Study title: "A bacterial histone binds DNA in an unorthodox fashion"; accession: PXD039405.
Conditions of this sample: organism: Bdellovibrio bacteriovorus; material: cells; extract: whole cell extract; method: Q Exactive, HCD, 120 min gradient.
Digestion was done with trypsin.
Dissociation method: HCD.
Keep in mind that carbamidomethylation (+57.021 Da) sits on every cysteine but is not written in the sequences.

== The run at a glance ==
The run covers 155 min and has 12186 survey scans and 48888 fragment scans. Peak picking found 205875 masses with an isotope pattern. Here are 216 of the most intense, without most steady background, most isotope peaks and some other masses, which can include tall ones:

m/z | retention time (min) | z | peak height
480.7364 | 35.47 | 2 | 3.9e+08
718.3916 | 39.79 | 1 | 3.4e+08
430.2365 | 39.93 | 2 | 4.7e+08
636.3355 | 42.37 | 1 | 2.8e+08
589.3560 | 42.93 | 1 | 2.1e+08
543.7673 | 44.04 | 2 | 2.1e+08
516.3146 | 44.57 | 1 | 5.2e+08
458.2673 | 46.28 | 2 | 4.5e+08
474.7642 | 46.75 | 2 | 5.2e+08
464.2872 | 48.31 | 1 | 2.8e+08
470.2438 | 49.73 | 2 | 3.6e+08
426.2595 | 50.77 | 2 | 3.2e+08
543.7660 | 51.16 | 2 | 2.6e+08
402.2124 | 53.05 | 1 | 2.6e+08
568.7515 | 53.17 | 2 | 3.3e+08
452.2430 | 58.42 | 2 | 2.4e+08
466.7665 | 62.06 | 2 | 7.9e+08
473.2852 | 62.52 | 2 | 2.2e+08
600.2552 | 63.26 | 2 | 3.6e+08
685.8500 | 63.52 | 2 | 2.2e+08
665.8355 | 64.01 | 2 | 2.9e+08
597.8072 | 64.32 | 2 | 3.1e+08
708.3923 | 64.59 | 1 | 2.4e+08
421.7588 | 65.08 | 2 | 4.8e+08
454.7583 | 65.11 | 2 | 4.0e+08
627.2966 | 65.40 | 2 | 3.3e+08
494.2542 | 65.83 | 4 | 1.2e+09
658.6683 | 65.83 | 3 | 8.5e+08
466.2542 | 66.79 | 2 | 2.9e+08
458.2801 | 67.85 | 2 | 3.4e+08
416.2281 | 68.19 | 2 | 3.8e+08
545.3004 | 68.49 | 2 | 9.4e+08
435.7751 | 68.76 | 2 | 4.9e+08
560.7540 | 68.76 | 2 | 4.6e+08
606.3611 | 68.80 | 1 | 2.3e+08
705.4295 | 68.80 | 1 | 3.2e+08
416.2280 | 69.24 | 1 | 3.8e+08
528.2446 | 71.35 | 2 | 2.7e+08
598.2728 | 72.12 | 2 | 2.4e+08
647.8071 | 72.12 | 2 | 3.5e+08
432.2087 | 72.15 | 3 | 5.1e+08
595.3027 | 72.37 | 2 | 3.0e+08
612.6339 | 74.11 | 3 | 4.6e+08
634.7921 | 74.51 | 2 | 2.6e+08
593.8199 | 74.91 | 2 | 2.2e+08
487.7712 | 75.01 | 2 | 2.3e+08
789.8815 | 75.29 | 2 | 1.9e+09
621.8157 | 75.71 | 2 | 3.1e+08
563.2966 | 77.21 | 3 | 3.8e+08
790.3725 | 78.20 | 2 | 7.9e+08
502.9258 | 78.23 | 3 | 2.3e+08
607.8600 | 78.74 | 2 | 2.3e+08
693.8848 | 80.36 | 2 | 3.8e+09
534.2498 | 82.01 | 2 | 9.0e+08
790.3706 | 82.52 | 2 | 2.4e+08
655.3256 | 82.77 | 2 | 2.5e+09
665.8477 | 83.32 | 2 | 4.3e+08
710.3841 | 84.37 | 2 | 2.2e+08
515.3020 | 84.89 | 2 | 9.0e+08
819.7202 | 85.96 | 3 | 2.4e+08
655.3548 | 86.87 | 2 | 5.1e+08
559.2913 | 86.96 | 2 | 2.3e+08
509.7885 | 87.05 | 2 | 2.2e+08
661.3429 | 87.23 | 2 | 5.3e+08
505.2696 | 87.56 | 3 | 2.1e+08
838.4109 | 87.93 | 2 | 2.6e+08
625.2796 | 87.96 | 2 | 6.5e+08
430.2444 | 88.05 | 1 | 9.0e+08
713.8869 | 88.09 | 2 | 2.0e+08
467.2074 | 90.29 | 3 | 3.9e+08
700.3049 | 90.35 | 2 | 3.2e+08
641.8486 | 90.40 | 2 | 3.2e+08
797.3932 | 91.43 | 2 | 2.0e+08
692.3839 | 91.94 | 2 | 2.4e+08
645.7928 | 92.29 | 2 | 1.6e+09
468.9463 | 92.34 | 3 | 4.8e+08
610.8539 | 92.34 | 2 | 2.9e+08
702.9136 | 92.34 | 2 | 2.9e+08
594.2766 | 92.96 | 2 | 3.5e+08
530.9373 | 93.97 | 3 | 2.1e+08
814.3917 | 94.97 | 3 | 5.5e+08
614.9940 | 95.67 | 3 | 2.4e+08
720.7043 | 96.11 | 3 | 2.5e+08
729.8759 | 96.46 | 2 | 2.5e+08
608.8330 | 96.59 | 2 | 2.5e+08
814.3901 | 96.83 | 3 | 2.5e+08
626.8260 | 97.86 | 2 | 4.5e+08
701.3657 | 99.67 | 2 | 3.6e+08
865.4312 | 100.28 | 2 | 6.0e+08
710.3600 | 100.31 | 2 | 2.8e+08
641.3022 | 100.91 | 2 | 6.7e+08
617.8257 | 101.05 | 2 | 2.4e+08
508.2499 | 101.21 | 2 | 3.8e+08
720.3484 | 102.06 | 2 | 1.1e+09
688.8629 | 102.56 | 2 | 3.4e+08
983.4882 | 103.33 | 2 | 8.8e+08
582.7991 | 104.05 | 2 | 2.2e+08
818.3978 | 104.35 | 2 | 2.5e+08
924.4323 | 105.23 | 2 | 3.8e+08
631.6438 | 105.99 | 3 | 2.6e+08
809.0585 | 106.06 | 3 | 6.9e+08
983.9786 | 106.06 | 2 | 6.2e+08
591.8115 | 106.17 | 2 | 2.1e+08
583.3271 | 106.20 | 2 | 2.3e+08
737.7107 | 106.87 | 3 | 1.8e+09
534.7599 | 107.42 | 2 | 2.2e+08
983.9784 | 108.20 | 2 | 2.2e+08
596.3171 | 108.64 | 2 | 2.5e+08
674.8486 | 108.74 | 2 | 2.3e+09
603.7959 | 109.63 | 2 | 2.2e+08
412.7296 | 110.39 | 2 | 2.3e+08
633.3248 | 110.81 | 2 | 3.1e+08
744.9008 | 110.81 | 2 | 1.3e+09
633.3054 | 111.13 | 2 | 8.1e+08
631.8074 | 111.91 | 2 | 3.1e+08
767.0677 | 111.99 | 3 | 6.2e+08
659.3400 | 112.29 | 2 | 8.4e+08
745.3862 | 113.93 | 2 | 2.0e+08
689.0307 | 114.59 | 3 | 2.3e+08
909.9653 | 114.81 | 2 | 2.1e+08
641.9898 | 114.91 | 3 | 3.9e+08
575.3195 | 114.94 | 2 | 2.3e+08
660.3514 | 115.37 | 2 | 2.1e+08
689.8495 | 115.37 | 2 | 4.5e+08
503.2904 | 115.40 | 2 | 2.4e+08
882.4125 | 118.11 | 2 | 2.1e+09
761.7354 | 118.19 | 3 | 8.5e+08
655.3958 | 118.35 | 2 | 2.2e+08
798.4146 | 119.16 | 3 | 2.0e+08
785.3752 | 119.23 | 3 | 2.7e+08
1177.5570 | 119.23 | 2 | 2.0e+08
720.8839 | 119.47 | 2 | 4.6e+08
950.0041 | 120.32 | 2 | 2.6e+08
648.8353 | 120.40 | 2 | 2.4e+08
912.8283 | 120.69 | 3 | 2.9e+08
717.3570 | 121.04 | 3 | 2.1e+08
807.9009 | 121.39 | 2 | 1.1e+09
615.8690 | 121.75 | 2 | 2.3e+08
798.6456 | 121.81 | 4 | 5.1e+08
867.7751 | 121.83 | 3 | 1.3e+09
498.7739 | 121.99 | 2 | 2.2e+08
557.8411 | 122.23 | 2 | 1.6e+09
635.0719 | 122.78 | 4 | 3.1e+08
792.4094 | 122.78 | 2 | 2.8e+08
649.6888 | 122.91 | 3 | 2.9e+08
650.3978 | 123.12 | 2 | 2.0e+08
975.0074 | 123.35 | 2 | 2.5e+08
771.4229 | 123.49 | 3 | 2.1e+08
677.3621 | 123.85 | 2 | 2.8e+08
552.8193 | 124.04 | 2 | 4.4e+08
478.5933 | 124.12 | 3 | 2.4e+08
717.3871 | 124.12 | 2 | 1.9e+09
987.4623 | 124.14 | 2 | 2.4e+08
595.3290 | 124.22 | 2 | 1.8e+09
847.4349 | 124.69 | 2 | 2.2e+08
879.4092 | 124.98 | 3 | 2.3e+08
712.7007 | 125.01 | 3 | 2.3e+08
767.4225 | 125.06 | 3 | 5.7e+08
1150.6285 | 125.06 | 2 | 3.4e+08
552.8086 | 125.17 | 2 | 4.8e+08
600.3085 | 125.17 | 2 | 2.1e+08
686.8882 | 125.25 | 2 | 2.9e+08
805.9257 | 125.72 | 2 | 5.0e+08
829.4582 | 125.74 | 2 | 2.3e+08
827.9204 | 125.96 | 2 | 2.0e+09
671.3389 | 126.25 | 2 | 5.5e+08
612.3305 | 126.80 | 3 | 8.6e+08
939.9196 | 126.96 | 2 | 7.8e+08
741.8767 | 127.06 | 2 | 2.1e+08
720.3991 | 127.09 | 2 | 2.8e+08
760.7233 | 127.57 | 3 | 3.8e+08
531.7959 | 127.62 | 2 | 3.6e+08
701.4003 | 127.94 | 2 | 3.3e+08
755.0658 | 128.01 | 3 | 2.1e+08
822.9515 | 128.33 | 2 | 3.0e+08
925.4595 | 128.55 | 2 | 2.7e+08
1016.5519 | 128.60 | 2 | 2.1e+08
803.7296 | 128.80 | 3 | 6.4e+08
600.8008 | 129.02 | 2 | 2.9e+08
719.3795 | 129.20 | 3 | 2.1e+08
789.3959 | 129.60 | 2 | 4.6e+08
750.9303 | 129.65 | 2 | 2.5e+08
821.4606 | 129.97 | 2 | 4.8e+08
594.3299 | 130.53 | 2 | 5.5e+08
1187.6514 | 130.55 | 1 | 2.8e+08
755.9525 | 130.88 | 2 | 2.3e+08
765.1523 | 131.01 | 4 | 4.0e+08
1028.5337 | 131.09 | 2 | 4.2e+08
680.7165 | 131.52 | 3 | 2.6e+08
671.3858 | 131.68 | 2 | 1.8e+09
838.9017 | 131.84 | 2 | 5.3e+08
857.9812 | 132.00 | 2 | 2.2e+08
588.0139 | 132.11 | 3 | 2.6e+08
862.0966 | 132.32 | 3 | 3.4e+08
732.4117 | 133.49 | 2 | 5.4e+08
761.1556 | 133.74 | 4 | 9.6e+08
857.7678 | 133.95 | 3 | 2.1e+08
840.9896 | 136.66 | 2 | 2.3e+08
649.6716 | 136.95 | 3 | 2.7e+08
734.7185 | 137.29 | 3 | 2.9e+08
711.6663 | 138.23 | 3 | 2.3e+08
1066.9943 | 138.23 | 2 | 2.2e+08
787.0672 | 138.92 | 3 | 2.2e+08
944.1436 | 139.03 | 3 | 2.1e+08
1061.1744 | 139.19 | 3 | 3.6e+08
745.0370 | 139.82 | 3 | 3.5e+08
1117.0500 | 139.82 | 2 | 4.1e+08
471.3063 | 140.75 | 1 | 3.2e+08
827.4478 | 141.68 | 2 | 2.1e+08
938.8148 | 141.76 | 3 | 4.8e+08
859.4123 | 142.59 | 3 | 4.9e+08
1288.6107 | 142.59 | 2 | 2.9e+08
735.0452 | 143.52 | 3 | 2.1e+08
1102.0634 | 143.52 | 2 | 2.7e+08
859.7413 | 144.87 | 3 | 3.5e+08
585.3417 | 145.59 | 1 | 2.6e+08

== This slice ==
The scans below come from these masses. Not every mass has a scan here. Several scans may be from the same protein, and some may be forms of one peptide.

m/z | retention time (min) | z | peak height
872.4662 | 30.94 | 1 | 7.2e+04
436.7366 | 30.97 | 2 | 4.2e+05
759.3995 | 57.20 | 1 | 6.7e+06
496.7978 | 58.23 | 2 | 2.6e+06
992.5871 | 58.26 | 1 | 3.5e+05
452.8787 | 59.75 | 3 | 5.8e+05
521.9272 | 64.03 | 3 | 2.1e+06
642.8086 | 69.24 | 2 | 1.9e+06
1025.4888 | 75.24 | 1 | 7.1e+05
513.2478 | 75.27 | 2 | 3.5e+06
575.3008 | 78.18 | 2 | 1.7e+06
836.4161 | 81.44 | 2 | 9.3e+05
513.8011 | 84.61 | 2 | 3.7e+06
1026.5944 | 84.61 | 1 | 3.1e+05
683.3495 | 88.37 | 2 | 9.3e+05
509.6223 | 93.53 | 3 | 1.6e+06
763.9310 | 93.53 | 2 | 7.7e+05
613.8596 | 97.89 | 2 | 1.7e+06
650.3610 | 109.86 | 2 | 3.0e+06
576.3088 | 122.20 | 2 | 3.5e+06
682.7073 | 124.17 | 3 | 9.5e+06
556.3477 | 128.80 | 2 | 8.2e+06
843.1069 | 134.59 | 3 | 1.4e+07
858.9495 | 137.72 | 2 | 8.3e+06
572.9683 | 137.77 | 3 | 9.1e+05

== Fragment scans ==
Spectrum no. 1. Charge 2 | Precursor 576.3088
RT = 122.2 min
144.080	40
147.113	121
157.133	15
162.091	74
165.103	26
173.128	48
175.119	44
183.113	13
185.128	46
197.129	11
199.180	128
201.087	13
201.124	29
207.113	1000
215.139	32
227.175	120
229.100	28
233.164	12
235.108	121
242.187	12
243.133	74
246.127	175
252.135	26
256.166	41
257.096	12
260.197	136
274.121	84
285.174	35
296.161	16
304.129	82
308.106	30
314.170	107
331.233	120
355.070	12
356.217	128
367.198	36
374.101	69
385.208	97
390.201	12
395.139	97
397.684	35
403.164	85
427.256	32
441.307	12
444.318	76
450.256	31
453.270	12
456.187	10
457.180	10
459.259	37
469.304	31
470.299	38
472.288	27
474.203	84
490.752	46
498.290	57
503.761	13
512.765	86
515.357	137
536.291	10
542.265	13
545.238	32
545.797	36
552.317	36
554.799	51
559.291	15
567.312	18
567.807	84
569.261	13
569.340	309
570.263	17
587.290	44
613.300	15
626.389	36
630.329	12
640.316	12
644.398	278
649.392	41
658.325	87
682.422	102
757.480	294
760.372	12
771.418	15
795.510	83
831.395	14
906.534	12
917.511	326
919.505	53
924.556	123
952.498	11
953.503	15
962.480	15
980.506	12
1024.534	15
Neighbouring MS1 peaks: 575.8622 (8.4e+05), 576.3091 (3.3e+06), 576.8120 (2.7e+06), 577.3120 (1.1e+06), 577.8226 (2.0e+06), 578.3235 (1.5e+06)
Peak annotations: y1 +K 147.113, y2 +L 260.197, y3 +A 331.233, y4 +L 444.318, y5 +A 515.357, y6 +E 644.398, y7 +L 757.480, y8 +C 917.511, y8(2+) 459.259, b2 +SF 235.108, b3 +C 395.139, y2-H2O 242.187, y6-H2O 626.389, y8-H2O(2+) 450.256, a2 207.113, internal AL-CO 157.133, internal AL 185.128, internal EA 201.087, internal LE-CO 215.139, internal LE 243.133, internal CL-CO 246.127, internal ALA 256.166, internal CL 274.121, internal LEA-H2O 296.161, internal FC 308.106, internal LEA 314.170, internal EALA 385.208, internal CLE 403.164, internal LEAL 427.256, internal CLEA 474.203
Candidate: SFCLEALALK
Confidence: almost certain
Other contenders: none

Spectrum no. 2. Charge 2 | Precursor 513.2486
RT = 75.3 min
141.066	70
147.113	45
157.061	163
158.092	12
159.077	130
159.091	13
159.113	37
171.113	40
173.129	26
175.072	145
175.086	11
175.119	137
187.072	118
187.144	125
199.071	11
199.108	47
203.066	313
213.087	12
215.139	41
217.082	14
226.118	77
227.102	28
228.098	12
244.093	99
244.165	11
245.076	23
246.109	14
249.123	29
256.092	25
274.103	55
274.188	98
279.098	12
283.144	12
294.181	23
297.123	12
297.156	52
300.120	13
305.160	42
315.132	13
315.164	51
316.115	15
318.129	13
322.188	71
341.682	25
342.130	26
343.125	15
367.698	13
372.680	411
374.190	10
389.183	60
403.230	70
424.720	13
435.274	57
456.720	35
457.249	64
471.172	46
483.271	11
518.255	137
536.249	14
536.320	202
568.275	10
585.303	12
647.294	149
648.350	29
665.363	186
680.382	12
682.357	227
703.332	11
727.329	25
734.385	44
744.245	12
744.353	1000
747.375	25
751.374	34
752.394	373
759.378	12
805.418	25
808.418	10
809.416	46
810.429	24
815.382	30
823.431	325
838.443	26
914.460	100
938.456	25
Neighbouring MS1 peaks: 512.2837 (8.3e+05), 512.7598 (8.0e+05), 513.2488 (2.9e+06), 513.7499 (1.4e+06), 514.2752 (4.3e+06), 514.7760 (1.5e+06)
Peak annotations: y1 +R 175.119, y2 +F 322.188, y3 +L 435.274, y4 +T 536.320, y5 +E 665.363, y6 +S 752.394, y7 +A 823.431, y8 +D 938.456, b2 +SD 203.066, b3 +A 274.103, y1-NH3 158.092, y2-NH3 305.160, y6-H2O 734.385, y6-H2O(2+) 367.698, y7-H2O 805.418, b3-H2O 256.092, b4-H2O 343.125, a2 175.072, a3 246.109, internal SET-H2O 300.120, internal SET 318.129
Candidate: SDASETLFR
Confidence: almost certain
Other contenders: none
Further peaks fit a co-eluting peptide: GEGVPQYFK [z=2] - y1 147.113, b2 187.072, b3 244.093, y2 294.181, y3 457.249, b6 568.275, y4 585.303, y5 682.357, y7 838.443

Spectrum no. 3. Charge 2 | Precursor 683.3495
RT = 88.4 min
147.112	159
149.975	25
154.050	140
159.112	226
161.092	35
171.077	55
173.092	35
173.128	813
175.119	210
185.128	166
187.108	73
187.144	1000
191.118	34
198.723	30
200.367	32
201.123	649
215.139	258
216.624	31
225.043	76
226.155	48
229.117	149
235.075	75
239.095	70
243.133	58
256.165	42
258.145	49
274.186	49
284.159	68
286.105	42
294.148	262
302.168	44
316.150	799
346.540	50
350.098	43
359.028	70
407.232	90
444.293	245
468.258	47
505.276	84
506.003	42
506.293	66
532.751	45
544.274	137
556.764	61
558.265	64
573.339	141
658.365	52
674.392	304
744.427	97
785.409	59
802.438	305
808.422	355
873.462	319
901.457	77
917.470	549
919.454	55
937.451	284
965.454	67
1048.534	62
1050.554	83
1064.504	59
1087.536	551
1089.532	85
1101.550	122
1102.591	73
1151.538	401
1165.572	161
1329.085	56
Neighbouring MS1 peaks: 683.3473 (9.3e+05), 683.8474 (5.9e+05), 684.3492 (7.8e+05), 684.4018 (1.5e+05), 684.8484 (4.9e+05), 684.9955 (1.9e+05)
Peak annotations: y1 +K 147.112, y2 +M[Oxidation] 294.148, y3 +L 407.232, y7 808.422, y9 +IE 1050.554, y10 +D 1165.572, b2 +SL 201.123, b3 +D 316.150, y7-CH4SO 744.427, y8-CH4SO 873.462, y8-H2O 919.454, a2 173.128
Candidate: SLDIESSQVLM[Oxidation]K
Confidence: almost certain
Other contenders: none

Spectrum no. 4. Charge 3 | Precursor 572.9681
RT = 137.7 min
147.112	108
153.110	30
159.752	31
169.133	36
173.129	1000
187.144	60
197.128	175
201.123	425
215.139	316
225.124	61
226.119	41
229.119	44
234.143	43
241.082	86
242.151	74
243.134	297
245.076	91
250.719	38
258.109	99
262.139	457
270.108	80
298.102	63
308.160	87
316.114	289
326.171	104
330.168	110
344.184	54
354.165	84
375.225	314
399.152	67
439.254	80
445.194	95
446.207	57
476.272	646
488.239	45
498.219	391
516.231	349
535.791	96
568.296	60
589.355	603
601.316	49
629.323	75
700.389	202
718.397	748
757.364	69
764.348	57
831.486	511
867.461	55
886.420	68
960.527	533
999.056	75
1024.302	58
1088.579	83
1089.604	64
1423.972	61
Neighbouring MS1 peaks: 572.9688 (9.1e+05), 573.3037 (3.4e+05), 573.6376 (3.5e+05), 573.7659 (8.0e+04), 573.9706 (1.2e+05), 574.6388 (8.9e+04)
Peak annotations: y1 +K 147.112, y2 +D 262.139, y3 +L 375.225, y4 +T 476.272, y5 +L 589.355, y6 +E 718.397, y7 +L 831.486, y8 +E 960.527, y9 +Q 1088.579, b2 +TV 201.123, b3 +E 330.168, b4 +D 445.194, b5 +A 516.231, b6 +L 629.323, b7 +Q 757.364, b8 +E 886.420, y6-H2O 700.389, y9-H2O(2+) 535.791, b5-H2O 498.219, a2 173.129, a5 488.239, a6 601.316, internal LT-CO 187.144, internal LT-H2O 197.128, internal LT 215.139, internal EL-H2O 225.124, internal VE 229.119, internal LQ 242.151, internal EL 243.134, internal ED 245.076, internal QE 258.109, internal EDA-H2O 298.102, internal EDA 316.114, internal ELT-H2O 326.171, internal ELT 344.184
Candidate: TVEDALQELELTLDK
Confidence: almost certain
Other contenders: none

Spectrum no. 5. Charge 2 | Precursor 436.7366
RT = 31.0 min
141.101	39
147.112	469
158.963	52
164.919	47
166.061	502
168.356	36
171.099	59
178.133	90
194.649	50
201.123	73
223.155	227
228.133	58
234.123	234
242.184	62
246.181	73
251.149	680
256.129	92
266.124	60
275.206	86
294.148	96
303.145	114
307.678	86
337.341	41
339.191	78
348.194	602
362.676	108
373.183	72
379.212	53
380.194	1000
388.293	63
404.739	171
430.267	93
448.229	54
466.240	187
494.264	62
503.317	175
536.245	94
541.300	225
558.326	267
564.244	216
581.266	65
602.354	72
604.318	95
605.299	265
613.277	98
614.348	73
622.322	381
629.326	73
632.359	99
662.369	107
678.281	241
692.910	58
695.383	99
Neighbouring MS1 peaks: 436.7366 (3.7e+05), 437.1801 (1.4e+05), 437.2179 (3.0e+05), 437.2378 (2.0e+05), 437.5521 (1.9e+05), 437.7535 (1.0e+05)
Peak annotations: y1 +K 147.112, y2 +M[Oxidation] 294.148, y4 +SL 494.264, y5 +Q 622.322, y6(2+) +H 380.194, b2 +IH 251.149, b3 +Q 379.212, b4 +S 466.240, y4-CH4SO 430.267, y5-CH4SO 558.326, y5-NH3 605.299, y6-CH4SO 695.383, y6-CH4SO(2+) 348.194, b4-H2O 448.229, a2 223.155, precursor-CH4SO(2+) 404.739, internal SL 201.123, internal HQ 266.124
Candidate: IHQSLM[Oxidation]K
Confidence: almost certain
Other contenders: none

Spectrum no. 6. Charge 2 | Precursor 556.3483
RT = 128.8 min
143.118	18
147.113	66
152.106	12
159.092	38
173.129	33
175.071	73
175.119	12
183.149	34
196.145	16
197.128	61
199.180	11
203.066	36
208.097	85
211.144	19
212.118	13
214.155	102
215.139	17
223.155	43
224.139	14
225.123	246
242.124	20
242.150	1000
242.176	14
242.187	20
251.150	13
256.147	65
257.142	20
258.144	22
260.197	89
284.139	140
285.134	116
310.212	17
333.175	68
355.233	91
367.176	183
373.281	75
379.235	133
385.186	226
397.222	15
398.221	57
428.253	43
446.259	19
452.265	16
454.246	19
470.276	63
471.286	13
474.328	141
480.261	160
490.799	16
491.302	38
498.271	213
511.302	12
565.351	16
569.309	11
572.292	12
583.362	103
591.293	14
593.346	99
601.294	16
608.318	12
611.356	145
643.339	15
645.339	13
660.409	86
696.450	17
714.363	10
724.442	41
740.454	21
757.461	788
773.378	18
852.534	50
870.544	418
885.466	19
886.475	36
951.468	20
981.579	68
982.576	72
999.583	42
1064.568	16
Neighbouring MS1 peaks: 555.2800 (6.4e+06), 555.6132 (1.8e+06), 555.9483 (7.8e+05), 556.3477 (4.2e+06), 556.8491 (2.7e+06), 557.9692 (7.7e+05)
Peak annotations: y1 +K 147.113, y2 +L 260.197, y3 +I 373.281, y4 +T 474.328, y5 +W 660.409, y6 +P 757.461, y6(2+) 379.235, y7 +L 870.544, b2 +LQ 242.150, b3 +L 355.233, y2-H2O 242.187, y7-H2O 852.534, y8-NH3 981.579, y8-H2O(2+) 490.799, b2-H2O 224.139, b2-NH3 225.123, a2 214.155, internal LP-CO 183.149, internal TI-H2O 197.128, internal LP 211.144, internal TI 215.139, internal PW-CO 256.147, internal PW 284.139, internal PWT-H2O 367.176, internal PWT 385.186, internal LPW 397.222, internal LPWT 498.271, internal PWTIL 611.356, immonium W 159.092, y8-NH3 isotope 982.576
Candidate: LQLPWTILK
Confidence: almost certain
Other contenders: none

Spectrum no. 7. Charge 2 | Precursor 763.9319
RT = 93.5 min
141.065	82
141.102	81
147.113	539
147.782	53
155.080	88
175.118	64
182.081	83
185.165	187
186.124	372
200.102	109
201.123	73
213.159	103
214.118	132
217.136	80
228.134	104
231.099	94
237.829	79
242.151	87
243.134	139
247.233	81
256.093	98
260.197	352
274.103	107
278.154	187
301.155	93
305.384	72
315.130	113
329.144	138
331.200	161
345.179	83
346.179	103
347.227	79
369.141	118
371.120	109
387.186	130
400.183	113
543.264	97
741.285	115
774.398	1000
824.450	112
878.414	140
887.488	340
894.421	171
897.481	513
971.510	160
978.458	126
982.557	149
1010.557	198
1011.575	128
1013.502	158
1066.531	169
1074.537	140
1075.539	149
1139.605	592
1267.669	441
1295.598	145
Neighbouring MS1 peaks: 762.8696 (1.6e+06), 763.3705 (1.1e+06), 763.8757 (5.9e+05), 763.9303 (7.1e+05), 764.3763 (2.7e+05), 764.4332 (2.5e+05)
Peak annotations: y1 +K 147.113, y2 +L 260.197, y7 887.488, b8 897.481, b9 +I 1010.557, b10 +E 1139.605, b11 +Q 1267.669, y8-H2O 982.557
Candidate: ARLEGLEQIEQLK
Confidence: almost certain
Other contenders: none

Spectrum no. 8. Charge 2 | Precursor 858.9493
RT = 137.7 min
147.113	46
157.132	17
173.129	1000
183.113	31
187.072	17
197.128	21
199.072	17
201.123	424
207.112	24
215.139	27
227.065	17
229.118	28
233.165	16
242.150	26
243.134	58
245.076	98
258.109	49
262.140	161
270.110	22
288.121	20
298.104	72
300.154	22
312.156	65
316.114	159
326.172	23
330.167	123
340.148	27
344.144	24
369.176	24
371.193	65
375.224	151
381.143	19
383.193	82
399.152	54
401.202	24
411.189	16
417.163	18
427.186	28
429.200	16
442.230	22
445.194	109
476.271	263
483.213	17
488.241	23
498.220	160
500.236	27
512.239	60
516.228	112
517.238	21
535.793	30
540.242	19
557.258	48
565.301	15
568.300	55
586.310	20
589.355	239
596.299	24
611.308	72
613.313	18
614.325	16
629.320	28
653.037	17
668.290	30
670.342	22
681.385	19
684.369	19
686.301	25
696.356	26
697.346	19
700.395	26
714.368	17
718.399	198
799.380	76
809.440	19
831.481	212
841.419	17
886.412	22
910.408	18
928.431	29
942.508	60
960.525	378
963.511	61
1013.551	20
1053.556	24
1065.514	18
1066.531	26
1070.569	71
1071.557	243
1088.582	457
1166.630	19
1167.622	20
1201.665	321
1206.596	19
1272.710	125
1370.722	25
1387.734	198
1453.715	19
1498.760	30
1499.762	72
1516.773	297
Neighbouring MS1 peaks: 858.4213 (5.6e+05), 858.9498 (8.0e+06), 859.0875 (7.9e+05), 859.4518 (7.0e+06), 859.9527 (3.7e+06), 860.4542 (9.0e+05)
Same neutral mass as scan 4, in a different charge state and at about the same time. Recurring here: scan 4's y2, y3, y4, y5, y6, y7, y8 and y9.
Peak annotations: y1 +K 147.113, y2 +D 262.140, y3 +L 375.224, y4 +T 476.271, y5 +L 589.355, y6 +E 718.399, y7 +L 831.481, y8 +E 960.525, y9 +Q 1088.582, y10 +L 1201.665, y11 +A 1272.710, y12 +D 1387.734, y13 +E 1516.773, b2 +TV 201.123, b3 +E 330.167, b4 +D 445.194, b5 +A 516.228, b6 +L 629.320, b8 +QE 886.412, y8-H2O 942.508, y9-H2O 1070.569, y9-NH3 1071.557, y9-H2O(2+) 535.793, y13-H2O 1498.760, b2-H2O 183.113, b3-H2O 312.156, b4-H2O 427.186, b5-H2O 498.220, b6-H2O 611.308, a2 173.129, internal DA 187.072, internal LT-H2O 197.128, internal LT 215.139, internal ED-H2O 227.065, internal VE 229.118, internal LQ 242.150, internal EL 243.134, internal ED 245.076, internal QE 258.109, internal EDA-H2O 298.104, internal DAL 300.154, internal EDA 316.114, internal VED 344.144, internal LQE 371.193, internal EDAL 429.200, internal ALQE 442.230, internal QELE 500.236
Candidate: TVEDALQELELTLDK
Confidence: almost certain
Other contenders: none

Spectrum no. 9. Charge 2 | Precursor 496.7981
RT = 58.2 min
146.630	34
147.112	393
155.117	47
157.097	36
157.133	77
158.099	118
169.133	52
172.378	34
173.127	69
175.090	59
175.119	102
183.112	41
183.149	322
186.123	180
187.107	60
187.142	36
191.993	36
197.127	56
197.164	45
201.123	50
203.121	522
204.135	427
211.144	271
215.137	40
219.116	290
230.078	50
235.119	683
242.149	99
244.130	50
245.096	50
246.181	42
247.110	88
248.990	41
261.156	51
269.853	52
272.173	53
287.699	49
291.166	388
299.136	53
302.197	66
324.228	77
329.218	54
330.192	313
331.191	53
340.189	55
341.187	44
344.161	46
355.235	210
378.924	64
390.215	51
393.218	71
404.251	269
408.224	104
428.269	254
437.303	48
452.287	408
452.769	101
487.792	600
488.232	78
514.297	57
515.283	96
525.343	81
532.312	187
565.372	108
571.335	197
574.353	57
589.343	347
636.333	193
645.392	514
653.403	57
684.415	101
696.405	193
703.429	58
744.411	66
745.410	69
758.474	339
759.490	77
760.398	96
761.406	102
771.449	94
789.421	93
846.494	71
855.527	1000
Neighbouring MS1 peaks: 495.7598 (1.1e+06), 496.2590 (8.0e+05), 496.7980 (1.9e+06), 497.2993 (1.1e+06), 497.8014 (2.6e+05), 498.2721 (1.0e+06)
Peak annotations: y1 +K 147.112, y2 +G 204.135, y3 +S 291.166, y4 +L 404.251, y5 +Q 532.312, y6 +L 645.392, y7 +L 758.474, y8 +P 855.527, y8(2+) 428.269, b2 +HP 235.119, b5 +LLQ 589.343, b8 +LSG 846.494, y2-H2O 186.123, y2-NH3 187.107, y5-H2O 514.297, y5-NH3 515.283, b3-H2O 330.192, b5-H2O 571.335, b6-H2O 684.415, b7-H2O 771.449, precursor-H2O(2+) 487.792, internal LS-CO 173.127, internal LS-H2O 183.112, internal PL-CO 183.149, internal LS 201.123, internal PL 211.144, internal LQ 242.149, internal PLL 324.228, internal LLQ 355.235, internal PLLQ 452.287, internal PLLQL 565.372
Candidate: HPLLQLSGK
Confidence: almost certain
Other contenders: none

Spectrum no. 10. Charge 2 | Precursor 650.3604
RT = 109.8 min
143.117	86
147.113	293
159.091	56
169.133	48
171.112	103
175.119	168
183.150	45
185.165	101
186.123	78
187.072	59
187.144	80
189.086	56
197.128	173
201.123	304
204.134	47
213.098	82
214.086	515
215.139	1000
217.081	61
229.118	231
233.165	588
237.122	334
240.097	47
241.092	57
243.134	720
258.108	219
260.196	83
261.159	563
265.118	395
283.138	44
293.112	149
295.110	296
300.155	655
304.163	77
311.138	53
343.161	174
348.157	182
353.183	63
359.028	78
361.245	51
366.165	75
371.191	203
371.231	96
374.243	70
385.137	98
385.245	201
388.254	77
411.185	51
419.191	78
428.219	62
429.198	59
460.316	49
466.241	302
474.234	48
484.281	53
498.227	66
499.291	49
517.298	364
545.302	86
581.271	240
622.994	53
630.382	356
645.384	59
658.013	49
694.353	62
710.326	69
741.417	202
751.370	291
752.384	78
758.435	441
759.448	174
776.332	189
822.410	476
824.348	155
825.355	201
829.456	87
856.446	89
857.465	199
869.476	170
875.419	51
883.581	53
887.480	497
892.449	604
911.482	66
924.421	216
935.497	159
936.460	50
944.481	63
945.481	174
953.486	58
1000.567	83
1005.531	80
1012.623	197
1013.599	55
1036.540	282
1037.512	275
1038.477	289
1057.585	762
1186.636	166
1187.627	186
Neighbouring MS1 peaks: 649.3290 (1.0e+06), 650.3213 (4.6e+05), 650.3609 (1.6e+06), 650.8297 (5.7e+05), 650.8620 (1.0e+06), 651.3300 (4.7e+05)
Compared with scan 7, this peptide measures about 227.14 Da lighter. The peaks in common include scan 7's y1, y2 and y7.
Peak annotations: y1 +K 147.113, y2 +L 260.196, y3 +Q 388.254, y4 +E 517.298, y5 +I 630.382, y6 +Q 758.435, y7 +E 887.480, y8 +L 1000.567, y9 +G 1057.585, y10 +E 1186.636, b2 +LE 243.134, b3 +G 300.155, y3-NH3 371.231, y4-H2O 499.291, y6-NH3 741.417, y7-H2O 869.476, a2 215.139, internal LEQ-H2O 353.183, internal LEQ 371.191, internal EGLE 429.198
Candidate: LEGLEQIEQLK
Confidence: almost certain
Other contenders: none
Further peaks fit a co-eluting peptide: TYTIAGLDGFSR [z=2] - y1 175.119, b2 265.118, b3 366.165, y4 466.241, y5 581.271, y6 694.353, y7 751.370, y8 822.410, y9 935.497, y10 1036.540

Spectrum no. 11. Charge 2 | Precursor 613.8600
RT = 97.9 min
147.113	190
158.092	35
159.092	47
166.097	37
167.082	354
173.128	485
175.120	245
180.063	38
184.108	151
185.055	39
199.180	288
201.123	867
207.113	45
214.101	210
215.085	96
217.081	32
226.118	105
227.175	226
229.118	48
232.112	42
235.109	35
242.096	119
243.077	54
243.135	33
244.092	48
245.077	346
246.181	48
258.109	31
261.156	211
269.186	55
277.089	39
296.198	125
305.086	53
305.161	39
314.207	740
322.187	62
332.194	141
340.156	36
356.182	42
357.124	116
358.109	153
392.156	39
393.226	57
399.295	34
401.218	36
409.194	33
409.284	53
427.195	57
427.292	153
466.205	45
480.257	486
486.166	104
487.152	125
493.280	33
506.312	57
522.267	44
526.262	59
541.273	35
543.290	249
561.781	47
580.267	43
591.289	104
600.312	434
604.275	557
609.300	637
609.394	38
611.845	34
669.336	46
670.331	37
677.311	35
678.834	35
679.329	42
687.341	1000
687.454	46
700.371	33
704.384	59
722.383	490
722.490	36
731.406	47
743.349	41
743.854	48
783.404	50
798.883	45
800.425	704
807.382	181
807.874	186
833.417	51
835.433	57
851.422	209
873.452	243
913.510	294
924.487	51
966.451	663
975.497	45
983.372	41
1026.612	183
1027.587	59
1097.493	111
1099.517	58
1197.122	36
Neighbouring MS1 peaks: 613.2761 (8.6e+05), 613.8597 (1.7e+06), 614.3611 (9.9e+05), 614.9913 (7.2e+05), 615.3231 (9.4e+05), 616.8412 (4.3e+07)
Peak annotations: y1 +K 147.113, y3 +GG 261.156, y4 +A 332.194, y6 +PN 543.290, y7 +G 600.312, y8 +S 687.341, y9 +L 800.425, y10 +L 913.510, b2 +SI 201.123, b3 +L 314.207, b4 +L 427.292, y6-NH3 526.262, y8-H2O 669.336, y9-NH3 783.404, b3-H2O 296.198, b4-H2O 409.284, b6-H2O 609.394, a2 173.128, a4 399.295, internal IL-CO 199.180, internal IL 227.175
Candidate: SILLLSGPNAGGK
Confidence: almost certain
Other contenders: none
Further peaks fit a co-eluting peptide: QMDELESAFR [z=2] - y1 175.120, y2 322.187, y3 393.226, y4 480.257, y5 609.300, y6 722.383, y7 851.422, y8 966.451, y9 1097.493

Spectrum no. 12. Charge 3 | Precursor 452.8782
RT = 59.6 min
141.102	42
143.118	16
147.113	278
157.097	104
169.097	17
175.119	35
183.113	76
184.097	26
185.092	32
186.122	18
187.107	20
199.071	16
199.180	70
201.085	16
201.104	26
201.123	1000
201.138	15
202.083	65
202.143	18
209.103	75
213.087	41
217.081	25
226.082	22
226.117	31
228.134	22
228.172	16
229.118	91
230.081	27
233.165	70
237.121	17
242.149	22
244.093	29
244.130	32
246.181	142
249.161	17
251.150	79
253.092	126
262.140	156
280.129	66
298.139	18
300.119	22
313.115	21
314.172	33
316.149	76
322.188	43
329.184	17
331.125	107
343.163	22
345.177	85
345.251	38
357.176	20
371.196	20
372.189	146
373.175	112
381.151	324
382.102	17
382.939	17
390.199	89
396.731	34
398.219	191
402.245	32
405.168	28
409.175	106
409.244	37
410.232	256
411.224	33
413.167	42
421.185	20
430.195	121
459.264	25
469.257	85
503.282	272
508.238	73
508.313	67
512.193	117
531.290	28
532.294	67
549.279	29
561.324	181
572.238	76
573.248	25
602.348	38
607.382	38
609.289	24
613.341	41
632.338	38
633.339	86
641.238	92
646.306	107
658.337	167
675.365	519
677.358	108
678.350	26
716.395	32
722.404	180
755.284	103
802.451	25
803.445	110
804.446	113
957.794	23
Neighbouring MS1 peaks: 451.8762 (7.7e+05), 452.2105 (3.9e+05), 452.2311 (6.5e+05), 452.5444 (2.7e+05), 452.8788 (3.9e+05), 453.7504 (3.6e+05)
Peak annotations: y1 +K 147.113, y2 +D 262.140, y3 +Q 390.199, y4 +L 503.282, y5 +V 602.348, y6 +N 716.395, b2 +DH 253.092, b3 +Q 381.151, b4 +M 512.193, b5 +E 641.238, b6 +N 755.284, y2-H2O 244.130, y3-H2O 372.189, y3-NH3 373.175, internal ENV 343.163, internal LQD 357.176
Candidate: DHQMENVLQDK
Confidence: almost certain
Other contenders: none
Further peaks fit a co-eluting peptide: SPDVVYVK [z=2] - b2 185.092, y2 246.181, b3 300.119, y3 409.244, y4 508.313, y5 607.382, y6 722.404

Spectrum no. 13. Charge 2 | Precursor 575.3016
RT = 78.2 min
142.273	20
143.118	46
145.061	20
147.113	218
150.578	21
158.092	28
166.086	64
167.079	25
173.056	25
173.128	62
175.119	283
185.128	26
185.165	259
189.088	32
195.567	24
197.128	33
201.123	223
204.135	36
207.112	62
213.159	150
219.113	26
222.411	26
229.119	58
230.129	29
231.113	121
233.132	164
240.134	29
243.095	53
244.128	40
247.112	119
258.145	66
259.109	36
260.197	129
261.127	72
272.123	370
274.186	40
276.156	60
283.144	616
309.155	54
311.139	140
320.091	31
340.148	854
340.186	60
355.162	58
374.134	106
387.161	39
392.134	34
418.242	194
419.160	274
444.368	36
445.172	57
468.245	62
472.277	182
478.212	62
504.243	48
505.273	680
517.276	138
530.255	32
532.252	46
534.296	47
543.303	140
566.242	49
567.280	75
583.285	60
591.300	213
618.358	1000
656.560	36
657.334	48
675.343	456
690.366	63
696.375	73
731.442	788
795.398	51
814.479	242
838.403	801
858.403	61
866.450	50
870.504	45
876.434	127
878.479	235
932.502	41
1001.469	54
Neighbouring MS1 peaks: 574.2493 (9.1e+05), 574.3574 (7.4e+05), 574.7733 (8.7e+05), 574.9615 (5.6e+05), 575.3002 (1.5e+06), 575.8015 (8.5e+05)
Peak annotations: y1 +R 175.119, y2 +V 274.186, y4 +GS 418.242, y5 +S 505.273, y6 +L 618.358, y7 +I 731.442, y8 +M[Oxidation] 878.479, b2 +GD 173.056, b3 +V 272.123, b4 +M[Oxidation] 419.160, y1-NH3 158.092, y8-CH4SO 814.479, b4-CH4SO 355.162, b5-CH4SO 468.245, b9-H2O 858.403, a2 145.061, a3 244.128, precursor-CH4SO(2+) 543.303, internal LSG-H2O 240.134, internal LSG 258.145
Candidate: GDVM[Oxidation]ILSGSVR
Confidence: almost certain
Other contenders: none
Further peaks fit a co-eluting peptide: QFDAVLSDEK [z=2] - y1 147.113, y2 276.156, y4 478.212, y5 591.300, y6 690.366, y8 876.434

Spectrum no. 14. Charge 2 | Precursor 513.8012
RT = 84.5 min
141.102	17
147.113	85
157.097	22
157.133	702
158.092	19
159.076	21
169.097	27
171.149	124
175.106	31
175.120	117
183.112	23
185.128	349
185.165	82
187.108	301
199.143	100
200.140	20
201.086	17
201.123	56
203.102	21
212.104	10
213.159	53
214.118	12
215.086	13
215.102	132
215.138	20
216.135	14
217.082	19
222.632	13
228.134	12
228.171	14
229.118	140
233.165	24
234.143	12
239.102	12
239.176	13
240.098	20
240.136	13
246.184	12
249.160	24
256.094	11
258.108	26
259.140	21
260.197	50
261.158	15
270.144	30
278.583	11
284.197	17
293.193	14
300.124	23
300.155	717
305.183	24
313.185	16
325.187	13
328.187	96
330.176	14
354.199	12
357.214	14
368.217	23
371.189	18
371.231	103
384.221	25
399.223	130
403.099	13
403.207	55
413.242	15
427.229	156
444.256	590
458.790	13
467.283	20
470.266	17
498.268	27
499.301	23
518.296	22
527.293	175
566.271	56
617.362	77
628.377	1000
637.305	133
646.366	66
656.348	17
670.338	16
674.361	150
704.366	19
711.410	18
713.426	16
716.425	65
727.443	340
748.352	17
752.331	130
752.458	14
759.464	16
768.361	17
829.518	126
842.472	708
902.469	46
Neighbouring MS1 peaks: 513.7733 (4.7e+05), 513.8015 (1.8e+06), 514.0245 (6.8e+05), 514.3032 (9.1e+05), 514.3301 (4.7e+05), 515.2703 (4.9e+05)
Peak annotations: y1 +R 175.120, y4 +PAT 444.256, y6 +LA 628.377, y7 +V 727.443, y8 +D 842.472, b2 +AL 185.128, b3 +D 300.155, b4 +V 399.223, y1-NH3 158.092, y2-NH3 259.140, y3-NH3 330.176, y4-NH3 427.229, y5-NH3 498.268, a2 157.133, a4 371.231, internal AP-CO 141.102, internal AP 169.097, internal VL-CO 185.165, internal DV-CO 187.108, internal LD-CO 201.123, internal VL 213.159, internal DV 215.102, internal LD 229.118, internal APA 240.136, internal PAT 270.144, internal VLA 284.197, internal LDV 328.187
Candidate: ALDVLAPATR
Confidence: almost certain
Other contenders: none
Further peaks fit a co-eluting peptide: VVLVVNVASK [z=2] - y1 147.113, b2 199.143, y2 234.143, y3 305.183, y5 518.296, y6 617.362, y7 716.425, y8 829.518

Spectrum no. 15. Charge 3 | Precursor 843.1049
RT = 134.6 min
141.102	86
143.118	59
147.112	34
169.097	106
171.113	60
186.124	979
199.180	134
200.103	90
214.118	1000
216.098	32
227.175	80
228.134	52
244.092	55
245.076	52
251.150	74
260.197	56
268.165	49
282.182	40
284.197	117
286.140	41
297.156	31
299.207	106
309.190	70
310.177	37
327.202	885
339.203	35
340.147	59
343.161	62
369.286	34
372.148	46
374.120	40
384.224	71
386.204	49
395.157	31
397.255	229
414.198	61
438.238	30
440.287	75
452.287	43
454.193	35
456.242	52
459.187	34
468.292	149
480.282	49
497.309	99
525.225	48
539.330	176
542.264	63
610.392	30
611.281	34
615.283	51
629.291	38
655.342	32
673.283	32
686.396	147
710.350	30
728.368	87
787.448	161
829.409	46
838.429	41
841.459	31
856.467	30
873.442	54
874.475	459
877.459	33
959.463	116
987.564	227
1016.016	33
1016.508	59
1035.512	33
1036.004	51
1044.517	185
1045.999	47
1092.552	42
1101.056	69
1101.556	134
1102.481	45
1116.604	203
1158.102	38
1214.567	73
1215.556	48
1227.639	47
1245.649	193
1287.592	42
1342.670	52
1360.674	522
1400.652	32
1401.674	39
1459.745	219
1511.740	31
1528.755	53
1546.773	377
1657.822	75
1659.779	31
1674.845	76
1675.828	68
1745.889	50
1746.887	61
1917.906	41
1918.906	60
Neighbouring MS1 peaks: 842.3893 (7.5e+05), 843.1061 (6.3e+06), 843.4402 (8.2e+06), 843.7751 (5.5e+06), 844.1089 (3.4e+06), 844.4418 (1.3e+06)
Peak annotations: y1 +K 147.112, y2 +L 260.197, y3 +H 397.255, y4 +A 468.292, y5 +A 539.330, y6 +F 686.396, y7 +T 787.448, y8 +S 874.475, y9 +L 987.564, y10 +E 1116.604, y11 +E 1245.649, y12 +D 1360.674, y13 +V 1459.745, y14 +S 1546.773, y15 +Q 1674.845, y16(2+) +A 873.442, y18 +GD 1917.906, y18(2+) 959.463, y19(2+) +I 1016.016, y20(2+) +G 1044.517, y21(2+) +I 1101.056, b2 +NV 214.118, b3 +L 327.202, b4 +I 440.287, b5 +G 497.309, b6 +I 610.392, y8-H2O 856.467, y11-H2O 1227.639, y12-H2O 1342.670, y14-H2O 1528.755, y15-NH3 1657.822, y15-NH3(2+) 829.409, y20-H2O(2+) 1035.512, y20-NH3(2+) 1036.004, y21-NH3(2+) 1092.552, b3-H2O 309.190, b3-NH3 310.177, b5-NH3 480.282, a2 186.124, a3 299.207, internal IG-CO 143.118, internal IG 171.113, internal LI-CO 199.180, internal AQ 200.103, internal QS 216.098, internal LI 227.175, internal GIG 228.134, internal GDA 244.092, internal DE 245.076, internal HL 251.150, internal LIG 284.197, internal IGD 286.140, internal GIGD 343.161, internal GDAQ 372.148, internal DEE 374.120, internal AQSV 386.204, y19(2+) isotope 1016.508, y21(2+) isotope 1101.556, y18 isotope 1918.906
Candidate: NVLIGIGDAQSVDEELSTFAAHLK
Confidence: almost certain
Other contenders: none

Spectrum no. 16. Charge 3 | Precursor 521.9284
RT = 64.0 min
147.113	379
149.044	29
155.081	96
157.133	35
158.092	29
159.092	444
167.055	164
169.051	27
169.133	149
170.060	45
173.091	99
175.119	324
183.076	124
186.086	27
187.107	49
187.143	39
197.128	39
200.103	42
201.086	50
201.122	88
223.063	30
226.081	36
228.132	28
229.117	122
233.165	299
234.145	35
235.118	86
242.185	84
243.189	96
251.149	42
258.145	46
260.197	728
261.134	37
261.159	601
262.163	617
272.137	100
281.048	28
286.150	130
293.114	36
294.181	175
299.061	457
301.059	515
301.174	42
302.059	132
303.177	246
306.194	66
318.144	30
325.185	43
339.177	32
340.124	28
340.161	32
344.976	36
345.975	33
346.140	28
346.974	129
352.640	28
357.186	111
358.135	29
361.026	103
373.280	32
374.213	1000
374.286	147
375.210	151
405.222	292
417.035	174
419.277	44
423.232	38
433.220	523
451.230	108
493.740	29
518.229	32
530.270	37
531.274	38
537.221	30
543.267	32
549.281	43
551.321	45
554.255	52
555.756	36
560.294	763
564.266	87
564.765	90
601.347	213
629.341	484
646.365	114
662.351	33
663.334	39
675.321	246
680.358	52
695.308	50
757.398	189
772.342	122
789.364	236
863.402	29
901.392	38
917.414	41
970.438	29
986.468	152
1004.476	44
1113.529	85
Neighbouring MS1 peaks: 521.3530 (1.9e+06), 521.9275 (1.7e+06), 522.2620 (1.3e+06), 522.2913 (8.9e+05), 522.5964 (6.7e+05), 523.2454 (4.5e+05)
Peak annotations: y1 +R 175.119, y2 +Q 303.177, y3 +A 374.213, y4 +W 560.294, y5 +D 675.321, y6 +N 789.364, y7 +Q 917.414, y9 +PV 1113.529, b2 +EA 201.086, b4 +LH 451.230, b9 1004.476, y1-NH3 158.092, y2-NH3 286.150, y3-NH3 357.186, y4-NH3 543.267, y4-NH3(2+) 272.137, y6-NH3 772.342, b2-H2O 183.076, b4-H2O 433.220, b5-H2O 530.270, b6-H2O 629.341, b7-H2O 757.398, b9-H2O 986.468, b9-H2O(2+) 493.740, a2 173.091, a4 423.232, internal PV-CO 169.133, internal PV 197.128, internal AQ 200.103, internal VQ 228.132, internal HP 235.118, internal LH 251.149, internal PVQ 325.185, internal QND 358.135, internal PVQND 554.255, immonium W 159.092
Candidate: EALHPVQNDWAQR
Confidence: almost certain
Other contenders: none

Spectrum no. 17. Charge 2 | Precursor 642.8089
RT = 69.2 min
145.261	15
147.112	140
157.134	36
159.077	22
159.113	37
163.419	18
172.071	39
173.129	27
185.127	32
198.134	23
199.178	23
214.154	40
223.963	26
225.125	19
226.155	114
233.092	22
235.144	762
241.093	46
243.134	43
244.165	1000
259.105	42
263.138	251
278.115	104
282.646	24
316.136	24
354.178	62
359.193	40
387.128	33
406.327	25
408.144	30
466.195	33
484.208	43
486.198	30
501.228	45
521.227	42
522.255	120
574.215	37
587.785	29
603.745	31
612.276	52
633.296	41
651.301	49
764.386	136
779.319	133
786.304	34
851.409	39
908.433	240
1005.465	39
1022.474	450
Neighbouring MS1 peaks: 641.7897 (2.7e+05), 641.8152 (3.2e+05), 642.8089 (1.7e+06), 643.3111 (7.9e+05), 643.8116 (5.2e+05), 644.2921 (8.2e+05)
Peak annotations: y1 +K 147.112, y2 +P 244.165, y3 +D 359.193, y4 +Y 522.255, y5 +E 651.301, y6 +L 764.386, y7 +S 851.409, y8 +G 908.433, y9 +N 1022.474, b2 +VY 263.138, b5 +NGS 521.227, y2-H2O 226.155, y5-H2O 633.296, y9-NH3 1005.465, a2 235.144, internal NG 172.071, internal LE-H2O 225.125, internal NGS-H2O 241.093, internal LE 243.134, internal NGS 259.105, internal YN 278.115
Candidate: VYNGSLEYDPK
Confidence: almost certain
Other contenders: none

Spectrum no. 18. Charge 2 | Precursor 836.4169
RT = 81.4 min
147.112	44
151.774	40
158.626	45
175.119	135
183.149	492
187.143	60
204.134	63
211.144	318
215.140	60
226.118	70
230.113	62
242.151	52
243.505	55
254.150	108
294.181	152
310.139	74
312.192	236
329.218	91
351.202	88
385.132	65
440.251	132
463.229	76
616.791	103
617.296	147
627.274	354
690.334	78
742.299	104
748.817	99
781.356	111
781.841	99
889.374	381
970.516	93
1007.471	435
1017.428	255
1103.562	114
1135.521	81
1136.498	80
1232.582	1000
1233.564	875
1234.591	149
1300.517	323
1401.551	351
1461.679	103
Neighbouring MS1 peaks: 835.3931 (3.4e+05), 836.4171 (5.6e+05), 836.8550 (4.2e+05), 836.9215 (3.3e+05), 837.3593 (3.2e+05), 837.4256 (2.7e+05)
Peak annotations: y1 +K 147.112, y2 +G 204.134, y3 +F 351.202, y9 1007.471, y11 +GA 1135.521, y12 +P 1232.582, y12(2+) 616.791, y14 +TQ 1461.679, b2 +PI 211.144, b3 +T 312.192, b4 +Q 440.251, b3-H2O 294.181, a2 183.149, internal IT-CO 187.143, internal IT 215.140, internal QP 226.118, internal TQ 230.113, y12(2+) isotope 617.296
Candidate: PITQPGAPETAEEFGK
Confidence: almost certain
Other contenders: none

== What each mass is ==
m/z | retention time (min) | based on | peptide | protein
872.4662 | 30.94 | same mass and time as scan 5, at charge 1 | IHQSLM[Oxidation]K | mutS
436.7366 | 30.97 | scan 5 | IHQSLM[Oxidation]K | mutS
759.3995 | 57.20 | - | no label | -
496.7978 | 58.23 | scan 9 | HPLLQLSGK | mutS
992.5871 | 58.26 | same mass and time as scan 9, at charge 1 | HPLLQLSGK | mutS
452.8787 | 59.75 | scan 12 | DHQMENVLQDK | mutS
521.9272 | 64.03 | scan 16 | EALHPVQNDWAQR | mutS
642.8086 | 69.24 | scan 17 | VYNGSLEYDPK | mutS
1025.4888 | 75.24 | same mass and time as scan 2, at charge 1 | SDASETLFR | mutS
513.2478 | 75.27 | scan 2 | SDASETLFR | mutS
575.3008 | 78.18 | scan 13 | GDVM[Oxidation]ILSGSVR | mutS
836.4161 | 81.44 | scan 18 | PITQPGAPETAEEFGK | mutS
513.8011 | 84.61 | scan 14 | ALDVLAPATR | mutS
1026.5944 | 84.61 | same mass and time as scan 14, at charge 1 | ALDVLAPATR | mutS
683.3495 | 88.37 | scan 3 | SLDIESSQVLM[Oxidation]K | mutS
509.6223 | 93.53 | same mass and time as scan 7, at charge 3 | ARLEGLEQIEQLK | mutS
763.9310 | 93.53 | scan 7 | ARLEGLEQIEQLK | mutS
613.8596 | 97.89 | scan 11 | SILLLSGPNAGGK | mutS
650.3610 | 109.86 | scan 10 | LEGLEQIEQLK | mutS
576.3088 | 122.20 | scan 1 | SFCLEALALK | mutS
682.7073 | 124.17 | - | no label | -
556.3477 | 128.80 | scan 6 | LQLPWTILK | mutS
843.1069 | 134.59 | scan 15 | NVLIGIGDAQSVDEELSTFAAHLK | mutS
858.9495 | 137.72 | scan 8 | TVEDALQELELTLDK | mutS
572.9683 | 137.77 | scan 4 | TVEDALQELELTLDK | mutS

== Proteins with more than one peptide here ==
- Scans 1, 2, 3, 4, 5, 6, 7, 8, 9, 10, 11, 12, 13, 14, 15, 16, 17 and 18: 17 peptides of Endonuclease MutS2 (mutS, Q6MNH7). These scans cover residues 92-121, 141-149, 171-181, 256-267, 301-309, 323-335, 368-391, 457-467, 502-524, 608-623, 650-669 and 705-719 of its 776 residues.